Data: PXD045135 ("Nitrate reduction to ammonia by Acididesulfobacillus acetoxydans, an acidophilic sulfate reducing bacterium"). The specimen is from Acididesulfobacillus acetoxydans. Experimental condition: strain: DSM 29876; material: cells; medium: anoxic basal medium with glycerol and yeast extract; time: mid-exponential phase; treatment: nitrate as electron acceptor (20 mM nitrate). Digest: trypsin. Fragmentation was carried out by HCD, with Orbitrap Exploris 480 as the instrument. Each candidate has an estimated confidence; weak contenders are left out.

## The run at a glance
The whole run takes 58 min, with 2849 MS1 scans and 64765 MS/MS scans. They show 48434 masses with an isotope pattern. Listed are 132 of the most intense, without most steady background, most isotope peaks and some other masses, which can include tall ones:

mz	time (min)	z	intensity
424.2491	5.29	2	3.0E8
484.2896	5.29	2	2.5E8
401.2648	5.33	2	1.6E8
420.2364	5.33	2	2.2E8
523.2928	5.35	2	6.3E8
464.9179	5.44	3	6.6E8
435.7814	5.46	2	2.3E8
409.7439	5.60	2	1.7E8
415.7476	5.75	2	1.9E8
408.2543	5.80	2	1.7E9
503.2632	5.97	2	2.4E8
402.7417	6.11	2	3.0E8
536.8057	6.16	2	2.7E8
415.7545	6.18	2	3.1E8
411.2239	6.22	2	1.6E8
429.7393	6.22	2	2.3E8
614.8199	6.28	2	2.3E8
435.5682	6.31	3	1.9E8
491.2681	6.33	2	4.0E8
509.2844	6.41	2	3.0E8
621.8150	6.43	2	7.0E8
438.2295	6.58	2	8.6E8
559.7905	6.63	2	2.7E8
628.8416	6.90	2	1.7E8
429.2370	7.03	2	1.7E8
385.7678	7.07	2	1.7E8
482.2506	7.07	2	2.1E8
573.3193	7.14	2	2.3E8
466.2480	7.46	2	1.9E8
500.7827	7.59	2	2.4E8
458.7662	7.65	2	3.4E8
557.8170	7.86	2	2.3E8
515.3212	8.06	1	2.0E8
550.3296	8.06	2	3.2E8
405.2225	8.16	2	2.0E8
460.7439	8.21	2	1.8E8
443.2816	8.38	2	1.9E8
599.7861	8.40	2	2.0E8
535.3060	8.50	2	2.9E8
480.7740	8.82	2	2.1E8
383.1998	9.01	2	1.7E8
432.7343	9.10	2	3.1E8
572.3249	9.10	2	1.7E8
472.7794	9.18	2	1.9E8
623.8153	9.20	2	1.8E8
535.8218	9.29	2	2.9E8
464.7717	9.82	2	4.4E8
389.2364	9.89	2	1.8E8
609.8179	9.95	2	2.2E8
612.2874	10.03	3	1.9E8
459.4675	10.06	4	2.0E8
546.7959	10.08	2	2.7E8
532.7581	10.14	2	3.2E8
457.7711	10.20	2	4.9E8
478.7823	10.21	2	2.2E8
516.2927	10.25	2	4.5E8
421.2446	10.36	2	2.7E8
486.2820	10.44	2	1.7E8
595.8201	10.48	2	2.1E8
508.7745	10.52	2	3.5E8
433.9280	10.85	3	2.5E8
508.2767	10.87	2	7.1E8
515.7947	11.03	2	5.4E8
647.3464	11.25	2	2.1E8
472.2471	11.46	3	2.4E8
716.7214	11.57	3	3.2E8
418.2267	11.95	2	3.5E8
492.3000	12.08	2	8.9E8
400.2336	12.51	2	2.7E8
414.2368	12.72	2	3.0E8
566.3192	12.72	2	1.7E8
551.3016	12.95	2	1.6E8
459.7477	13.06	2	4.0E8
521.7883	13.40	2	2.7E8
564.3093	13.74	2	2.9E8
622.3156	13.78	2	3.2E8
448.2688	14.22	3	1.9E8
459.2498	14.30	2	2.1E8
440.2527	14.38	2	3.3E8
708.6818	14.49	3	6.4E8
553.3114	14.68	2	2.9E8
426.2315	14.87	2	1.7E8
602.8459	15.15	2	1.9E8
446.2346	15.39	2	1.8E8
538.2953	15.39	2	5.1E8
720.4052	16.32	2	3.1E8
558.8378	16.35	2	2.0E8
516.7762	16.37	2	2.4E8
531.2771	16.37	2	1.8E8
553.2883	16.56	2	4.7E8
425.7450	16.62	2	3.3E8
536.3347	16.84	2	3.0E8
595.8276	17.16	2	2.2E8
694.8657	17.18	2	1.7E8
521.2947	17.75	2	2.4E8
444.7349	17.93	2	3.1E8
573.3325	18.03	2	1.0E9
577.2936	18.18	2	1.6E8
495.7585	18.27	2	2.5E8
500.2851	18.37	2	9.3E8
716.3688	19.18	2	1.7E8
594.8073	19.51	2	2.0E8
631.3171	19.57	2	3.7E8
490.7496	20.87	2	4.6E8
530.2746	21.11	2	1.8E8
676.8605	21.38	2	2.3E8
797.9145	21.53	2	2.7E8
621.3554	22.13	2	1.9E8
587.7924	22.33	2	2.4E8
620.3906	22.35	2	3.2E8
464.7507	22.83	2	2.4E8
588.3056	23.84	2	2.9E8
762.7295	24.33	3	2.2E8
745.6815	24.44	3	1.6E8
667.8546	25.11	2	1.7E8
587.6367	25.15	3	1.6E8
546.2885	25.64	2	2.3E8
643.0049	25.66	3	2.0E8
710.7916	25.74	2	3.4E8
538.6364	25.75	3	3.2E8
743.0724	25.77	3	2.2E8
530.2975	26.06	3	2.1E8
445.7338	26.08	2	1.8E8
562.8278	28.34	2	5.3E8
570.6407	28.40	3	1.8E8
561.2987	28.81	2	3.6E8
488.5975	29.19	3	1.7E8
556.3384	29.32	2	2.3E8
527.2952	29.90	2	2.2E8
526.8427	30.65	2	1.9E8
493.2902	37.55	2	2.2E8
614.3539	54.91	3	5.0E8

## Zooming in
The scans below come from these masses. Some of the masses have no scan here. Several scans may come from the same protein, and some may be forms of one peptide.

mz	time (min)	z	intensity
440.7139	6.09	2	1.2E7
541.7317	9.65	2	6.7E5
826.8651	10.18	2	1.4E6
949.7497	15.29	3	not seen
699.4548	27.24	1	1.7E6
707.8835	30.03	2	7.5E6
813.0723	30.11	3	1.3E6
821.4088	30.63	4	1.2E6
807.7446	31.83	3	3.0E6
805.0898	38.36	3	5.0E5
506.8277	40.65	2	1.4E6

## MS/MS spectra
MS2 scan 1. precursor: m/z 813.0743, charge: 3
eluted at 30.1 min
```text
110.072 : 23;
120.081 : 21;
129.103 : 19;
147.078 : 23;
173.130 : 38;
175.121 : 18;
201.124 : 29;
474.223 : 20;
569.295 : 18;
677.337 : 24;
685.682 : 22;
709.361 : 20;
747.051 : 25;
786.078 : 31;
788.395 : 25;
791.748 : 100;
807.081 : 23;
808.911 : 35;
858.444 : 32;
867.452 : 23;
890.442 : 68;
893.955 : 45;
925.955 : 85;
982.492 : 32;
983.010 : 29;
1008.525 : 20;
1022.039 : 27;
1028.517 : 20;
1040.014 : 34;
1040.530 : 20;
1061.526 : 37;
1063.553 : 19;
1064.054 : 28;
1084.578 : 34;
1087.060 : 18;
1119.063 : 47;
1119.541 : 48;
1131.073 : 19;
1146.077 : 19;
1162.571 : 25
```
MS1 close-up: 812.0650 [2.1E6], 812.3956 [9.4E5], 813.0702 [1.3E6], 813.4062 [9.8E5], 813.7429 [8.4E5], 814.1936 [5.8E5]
Top hit: LSGTDIAYELLQSHGRPM(ox)NYR
Estimated probability: 90%
Fragment assignments:
175.121 → y1
808.911 → y13²⁺
890.442 → y14²⁺
925.955 → y15²⁺
982.492 → y16²⁺
1040.014 → y17²⁺
1119.063 → y19²⁺
1162.571 → y20²⁺
201.124 → b2
474.223 → b5
1063.553 → b10
858.444 → y14-CH4SO²⁺
893.955 → y15-CH4SO²⁺
1087.060 → y19-CH4SO²⁺
569.295 → b6-H2O
173.130 → a2
791.748 → precursor-CH4SO³⁺
807.081 → precursor-H2O³⁺
110.072 → immonium H

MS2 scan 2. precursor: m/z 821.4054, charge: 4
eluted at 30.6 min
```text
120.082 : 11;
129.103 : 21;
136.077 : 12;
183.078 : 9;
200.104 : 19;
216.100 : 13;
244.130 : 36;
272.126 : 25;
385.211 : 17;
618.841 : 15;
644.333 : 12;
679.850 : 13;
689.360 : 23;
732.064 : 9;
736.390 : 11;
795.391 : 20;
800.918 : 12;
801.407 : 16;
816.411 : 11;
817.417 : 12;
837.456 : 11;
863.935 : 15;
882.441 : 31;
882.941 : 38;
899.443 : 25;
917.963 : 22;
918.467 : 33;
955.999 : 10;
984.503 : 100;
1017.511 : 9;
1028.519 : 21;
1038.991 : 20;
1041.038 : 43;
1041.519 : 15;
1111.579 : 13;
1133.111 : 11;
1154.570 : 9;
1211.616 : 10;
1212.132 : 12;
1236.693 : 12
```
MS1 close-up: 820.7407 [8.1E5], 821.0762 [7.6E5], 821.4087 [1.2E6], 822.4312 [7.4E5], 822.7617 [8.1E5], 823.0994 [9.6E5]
Top hit: AQSFDQGKLSGTDIAYELLQSHGRPMNYR
Estimated probability: 90%
Fragment assignments:
679.850 → y11²⁺
736.390 → y12²⁺
800.918 → y13²⁺
882.441 → y14²⁺
917.963 → y15²⁺
1154.570 → y20²⁺
1028.519 → y27³⁺
200.104 → b2
816.411 → b23³⁺
183.078 → b2-NH3
120.082 → immonium F
136.077 → immonium Y
882.941 → y14²⁺ isotope
918.467 → y15²⁺ isotope

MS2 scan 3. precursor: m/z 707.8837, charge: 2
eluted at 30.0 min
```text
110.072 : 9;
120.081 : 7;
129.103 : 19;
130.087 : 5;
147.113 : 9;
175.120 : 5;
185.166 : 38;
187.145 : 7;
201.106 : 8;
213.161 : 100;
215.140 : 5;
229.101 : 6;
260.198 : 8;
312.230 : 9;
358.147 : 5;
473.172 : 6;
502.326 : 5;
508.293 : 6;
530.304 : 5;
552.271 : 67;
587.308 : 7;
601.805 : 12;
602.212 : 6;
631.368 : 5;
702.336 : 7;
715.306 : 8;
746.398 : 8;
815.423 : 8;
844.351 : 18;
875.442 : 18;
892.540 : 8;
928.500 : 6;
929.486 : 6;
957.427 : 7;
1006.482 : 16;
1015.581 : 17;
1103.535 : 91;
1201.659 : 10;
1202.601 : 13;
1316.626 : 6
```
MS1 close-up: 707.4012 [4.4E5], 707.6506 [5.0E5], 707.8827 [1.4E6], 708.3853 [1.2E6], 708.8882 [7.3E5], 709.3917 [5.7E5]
Top hit: VLVPMEDEIEIK
Estimated probability: 99%
Fragment assignments:
147.113 → y1
260.198 → y2
502.326 → y4
631.368 → y5
746.398 → y6
875.442 → y7
1006.482 → y8
1103.535 → y9
552.271 → y9²⁺
1202.601 → y10
601.805 → y10²⁺
213.161 → b2
312.230 → b3
129.103 → y1-H2O
130.087 → y1-NH3
185.166 → a2
201.106 → int. PM-CO
229.101 → int. PM
358.147 → int. PME
473.172 → int. PMED
602.212 → int. PMEDE

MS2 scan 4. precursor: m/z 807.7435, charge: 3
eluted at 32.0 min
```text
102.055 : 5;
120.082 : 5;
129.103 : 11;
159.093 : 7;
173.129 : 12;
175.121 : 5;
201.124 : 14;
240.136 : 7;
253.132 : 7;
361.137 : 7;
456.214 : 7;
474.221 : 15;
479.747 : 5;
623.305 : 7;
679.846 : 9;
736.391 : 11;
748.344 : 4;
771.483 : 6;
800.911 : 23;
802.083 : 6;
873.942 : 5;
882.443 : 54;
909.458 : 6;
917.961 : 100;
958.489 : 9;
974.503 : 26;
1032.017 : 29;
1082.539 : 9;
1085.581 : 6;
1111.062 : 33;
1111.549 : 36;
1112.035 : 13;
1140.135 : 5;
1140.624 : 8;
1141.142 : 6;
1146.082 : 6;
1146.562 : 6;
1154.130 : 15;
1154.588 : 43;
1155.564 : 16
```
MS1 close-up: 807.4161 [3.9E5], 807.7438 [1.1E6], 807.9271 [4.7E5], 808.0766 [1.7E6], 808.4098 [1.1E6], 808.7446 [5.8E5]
Relative to scan 1, this peptide measures about 15.99 Da lighter. The peaks in common include that scan's b2, b5 and y1. Shifted by that mass, divided by the ion's charge: that scan's y13²⁺ to 800.911, y14²⁺ to 882.443, y15²⁺ to 917.961, y16²⁺ to 974.503, y17²⁺ to 1032.017.
Top hit: LSGTDIAYELLQSHGRPMNYR
Estimated probability: 99%
Fragment assignments:
175.121 → y1
623.305 → y10²⁺
679.846 → y11²⁺
736.391 → y12²⁺
800.911 → y13²⁺
882.443 → y14²⁺
917.961 → y15²⁺
974.503 → y16²⁺
1032.017 → y17²⁺
1082.539 → y18²⁺
1111.062 → y19²⁺
201.124 → b2
474.221 → b5
909.458 → y15-NH3²⁺
240.136 → b3-H2O
456.214 → b5-H2O
173.129 → a2
361.137 → int. SGTD
102.055 → immonium E

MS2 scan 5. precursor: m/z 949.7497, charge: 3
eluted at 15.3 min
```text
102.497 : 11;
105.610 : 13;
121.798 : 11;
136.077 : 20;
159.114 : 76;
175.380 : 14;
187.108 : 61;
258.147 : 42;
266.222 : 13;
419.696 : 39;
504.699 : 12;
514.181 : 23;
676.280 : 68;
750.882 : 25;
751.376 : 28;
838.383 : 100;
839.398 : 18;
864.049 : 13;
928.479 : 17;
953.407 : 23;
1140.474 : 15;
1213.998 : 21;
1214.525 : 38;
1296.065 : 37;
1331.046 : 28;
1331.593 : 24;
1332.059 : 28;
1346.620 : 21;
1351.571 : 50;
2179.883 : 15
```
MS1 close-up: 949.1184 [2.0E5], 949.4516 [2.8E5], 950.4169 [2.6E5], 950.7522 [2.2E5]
Top hit: SVAYDDEDTAKTSLPDGEDPENGEHR
Estimated probability: 60%
Fragment assignments:
838.383 → y7
419.696 → y7²⁺
953.407 → y8
1351.571 → y12
676.280 → y12²⁺
1213.998 → y22²⁺
1331.046 → y24²⁺
187.108 → b2
258.147 → b3
159.114 → a2
514.181 → int. PDGED
136.077 → immonium Y

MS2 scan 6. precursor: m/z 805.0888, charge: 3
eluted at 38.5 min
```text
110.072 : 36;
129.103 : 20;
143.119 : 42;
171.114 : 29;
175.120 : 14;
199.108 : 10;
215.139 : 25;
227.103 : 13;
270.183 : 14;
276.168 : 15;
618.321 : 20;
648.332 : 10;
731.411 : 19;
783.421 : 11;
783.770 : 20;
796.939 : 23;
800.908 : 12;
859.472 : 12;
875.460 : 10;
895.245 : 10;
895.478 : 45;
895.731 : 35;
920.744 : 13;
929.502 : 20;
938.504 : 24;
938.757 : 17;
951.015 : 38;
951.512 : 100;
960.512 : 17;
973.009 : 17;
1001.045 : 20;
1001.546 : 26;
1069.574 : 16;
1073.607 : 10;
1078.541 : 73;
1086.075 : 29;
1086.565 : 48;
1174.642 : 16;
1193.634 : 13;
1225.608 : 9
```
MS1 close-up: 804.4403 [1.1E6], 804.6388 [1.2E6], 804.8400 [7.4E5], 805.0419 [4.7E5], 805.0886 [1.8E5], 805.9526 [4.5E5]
Top hit: ELPESPERISAMLTQINLDTR
Estimated probability: 99%
Fragment assignments:
175.120 → y1
276.168 → y2
618.321 → y5
731.411 → y6
859.472 → y7
960.512 → y8
1073.607 → y9
929.502 → y16²⁺
973.009 → y17²⁺
1086.075 → y19²⁺
215.139 → a2

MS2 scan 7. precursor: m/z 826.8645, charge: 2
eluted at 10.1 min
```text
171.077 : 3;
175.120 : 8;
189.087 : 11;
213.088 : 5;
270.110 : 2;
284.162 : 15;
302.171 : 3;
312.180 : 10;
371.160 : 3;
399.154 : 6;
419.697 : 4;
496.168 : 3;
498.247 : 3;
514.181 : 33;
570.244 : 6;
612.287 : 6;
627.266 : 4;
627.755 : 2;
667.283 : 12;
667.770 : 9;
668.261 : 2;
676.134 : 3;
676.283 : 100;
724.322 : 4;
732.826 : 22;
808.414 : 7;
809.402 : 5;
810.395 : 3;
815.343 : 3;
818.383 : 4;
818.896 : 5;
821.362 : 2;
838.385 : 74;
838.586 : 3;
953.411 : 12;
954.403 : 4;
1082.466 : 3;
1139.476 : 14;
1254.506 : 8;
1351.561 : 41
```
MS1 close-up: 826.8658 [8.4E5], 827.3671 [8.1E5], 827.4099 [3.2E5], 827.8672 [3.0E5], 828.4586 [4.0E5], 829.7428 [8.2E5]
Top hit: TSLPDGEDPENGEHR
Estimated probability: 99%
Fragment assignments:
175.120 → y1
312.180 → y2
498.247 → y4
612.287 → y5
838.385 → y7
419.697 → y7²⁺
953.411 → y8
1082.466 → y9
1139.476 → y10
570.244 → y10²⁺
1254.506 → y11
627.755 → y11²⁺
1351.561 → y12
676.283 → y12²⁺
732.826 → y13²⁺
189.087 → b2
302.171 → b3
815.343 → b8
821.362 → y7-NH3
667.283 → y12-H2O²⁺
667.770 → y12-NH3²⁺
171.077 → b2-H2O
284.162 → b3-H2O
213.088 → int. PD
270.110 → int. PDG
399.154 → int. PDGE
514.181 → int. PDGED

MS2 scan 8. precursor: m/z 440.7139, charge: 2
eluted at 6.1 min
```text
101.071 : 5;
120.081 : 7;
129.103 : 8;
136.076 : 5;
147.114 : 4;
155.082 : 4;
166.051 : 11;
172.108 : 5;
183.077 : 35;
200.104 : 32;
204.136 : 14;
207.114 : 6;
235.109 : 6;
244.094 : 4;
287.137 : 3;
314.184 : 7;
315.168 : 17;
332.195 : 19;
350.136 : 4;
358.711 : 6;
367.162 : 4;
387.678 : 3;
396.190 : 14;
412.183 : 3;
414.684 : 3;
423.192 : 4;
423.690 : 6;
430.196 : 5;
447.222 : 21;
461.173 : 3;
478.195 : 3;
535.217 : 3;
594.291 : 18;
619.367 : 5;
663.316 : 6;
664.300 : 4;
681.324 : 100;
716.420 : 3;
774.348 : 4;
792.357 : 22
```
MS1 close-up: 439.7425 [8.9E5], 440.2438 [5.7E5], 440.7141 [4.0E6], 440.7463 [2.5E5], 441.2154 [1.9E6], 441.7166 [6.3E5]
Top hit: AQSFDQGK
Estimated probability: 99%
Fragment assignments:
147.114 → y1
204.136 → y2
332.195 → y3
447.222 → y4
594.291 → y5
681.324 → y6
200.104 → b2
287.137 → b3
129.103 → y1-H2O
314.184 → y3-H2O
315.168 → y3-NH3
430.196 → y4-NH3
663.316 → y6-H2O
664.300 → y6-NH3
792.357 → y7-NH3
396.190 → y7-H2O²⁺
183.077 → b2-NH3
172.108 → a2
207.114 → int. SF-CO
235.109 → int. SF
244.094 → int. DQ
350.136 → int. SFD
478.195 → int. QSFD
101.071 → immonium Q
120.081 → immonium F

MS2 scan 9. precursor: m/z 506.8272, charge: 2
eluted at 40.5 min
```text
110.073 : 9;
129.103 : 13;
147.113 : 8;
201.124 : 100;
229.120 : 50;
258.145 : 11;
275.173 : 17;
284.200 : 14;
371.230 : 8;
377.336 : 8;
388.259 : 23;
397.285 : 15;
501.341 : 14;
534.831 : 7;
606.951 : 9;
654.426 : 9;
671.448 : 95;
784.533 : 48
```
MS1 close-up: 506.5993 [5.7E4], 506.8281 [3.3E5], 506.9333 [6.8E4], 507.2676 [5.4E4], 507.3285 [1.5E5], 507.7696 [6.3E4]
Top hit: DLIGLILQK
Estimated probability: 99%
Fragment assignments:
147.113 → y1
275.173 → y2
388.259 → y3
501.341 → y4
671.448 → y6
784.533 → y7
229.120 → b2
129.103 → y1-H2O
258.145 → y2-NH3
371.230 → y3-NH3
654.426 → y6-NH3
201.124 → a2
284.200 → int. LIG
397.285 → int. LIGL

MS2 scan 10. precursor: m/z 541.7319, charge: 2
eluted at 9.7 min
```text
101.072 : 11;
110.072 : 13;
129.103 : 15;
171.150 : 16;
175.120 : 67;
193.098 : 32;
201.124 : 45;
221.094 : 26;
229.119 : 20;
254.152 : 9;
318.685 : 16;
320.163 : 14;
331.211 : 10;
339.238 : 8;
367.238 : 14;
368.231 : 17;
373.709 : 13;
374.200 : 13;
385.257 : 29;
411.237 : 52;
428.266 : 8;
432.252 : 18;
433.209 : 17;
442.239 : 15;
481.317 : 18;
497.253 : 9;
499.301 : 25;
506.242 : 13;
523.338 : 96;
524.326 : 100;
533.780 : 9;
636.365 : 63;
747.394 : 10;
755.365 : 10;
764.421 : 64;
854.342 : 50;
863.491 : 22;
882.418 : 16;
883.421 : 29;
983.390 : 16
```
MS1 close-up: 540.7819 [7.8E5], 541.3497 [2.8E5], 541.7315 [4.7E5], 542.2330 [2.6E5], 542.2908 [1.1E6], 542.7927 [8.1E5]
Top hit: VESMNMEDK
Estimated probability: 90%
Fragment assignments:
854.342 → y7
983.390 → y8
229.119 → b2
129.103 → y1-H2O
201.124 → a2
Further peaks fit a co-eluting peptide: GYVQHNPLR (2+, m/z 542.29): y1 175.120, b2 221.094, b3 320.163, y3 385.257, y4 499.301, y6 764.421, y7 863.491

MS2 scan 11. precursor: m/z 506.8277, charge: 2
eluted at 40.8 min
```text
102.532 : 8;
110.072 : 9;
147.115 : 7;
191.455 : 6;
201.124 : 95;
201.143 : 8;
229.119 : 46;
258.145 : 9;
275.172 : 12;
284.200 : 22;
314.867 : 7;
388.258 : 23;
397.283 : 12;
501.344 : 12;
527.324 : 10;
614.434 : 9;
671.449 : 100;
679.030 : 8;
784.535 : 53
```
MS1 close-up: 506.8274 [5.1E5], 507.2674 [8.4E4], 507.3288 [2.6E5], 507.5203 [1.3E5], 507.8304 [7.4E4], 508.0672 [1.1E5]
Same precursor as scan 9 and at about the same time. Shared peaks include that scan's b2, y1, y2, y3, y4, y6 and y7.
Top hit: DLIGLILQK
Estimated probability: 99%
Fragment assignments:
147.115 → y1
275.172 → y2
388.258 → y3
501.344 → y4
614.434 → y5
671.449 → y6
784.535 → y7
229.119 → b2
258.145 → y2-NH3
201.124 → a2
284.200 → int. LIG
397.283 → int. LIGL

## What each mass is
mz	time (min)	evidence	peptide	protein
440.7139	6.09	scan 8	AQSFDQGK	RNAP delta factor (A0A8S0W1R3)
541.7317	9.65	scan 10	VESMNMEDK	nusG
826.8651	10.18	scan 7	TSLPDGEDPENGEHR	RNAP delta factor (A0A8S0W1R3)
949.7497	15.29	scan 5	SVAYDDEDTAKTSLPDGEDPENGEHR (uncertain)	RNAP delta factor (A0A8S0W1R3), if the peptide is right
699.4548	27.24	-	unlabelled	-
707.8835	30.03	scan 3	VLVPMEDEIEIK	nusG
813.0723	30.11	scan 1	LSGTDIAYELLQSHGRPM(ox)NYR	RNAP delta factor (A0A8S0W1R3)
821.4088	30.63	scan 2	AQSFDQGKLSGTDIAYELLQSHGRPMNYR	RNAP delta factor (A0A8S0W1R3)
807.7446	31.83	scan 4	LSGTDIAYELLQSHGRPMNYR	RNAP delta factor (A0A8S0W1R3)
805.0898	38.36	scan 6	ELPESPERISAMLTQINLDTR	RNAP delta factor (A0A8S0W1R3)
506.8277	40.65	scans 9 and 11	DLIGLILQK	RNAP delta factor (A0A8S0W1R3)

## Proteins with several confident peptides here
- Scans 1, 2, 4, 6, 7, 8, 9 and 11: 6 peptides of RNAP delta factor (DEACI_0385, A0A8S0W1R3). These scans cover residues 2-39, 41-61 and 104-118 of its 160 residues. Scan 5 may belong here too.
- Scans 3 and 10: 2 peptides of Transcription termination/antitermination protein NusG (nusG, A0A8S0W1Y4). These scans cover residues 26-34 and 38-49 of its 175 residues.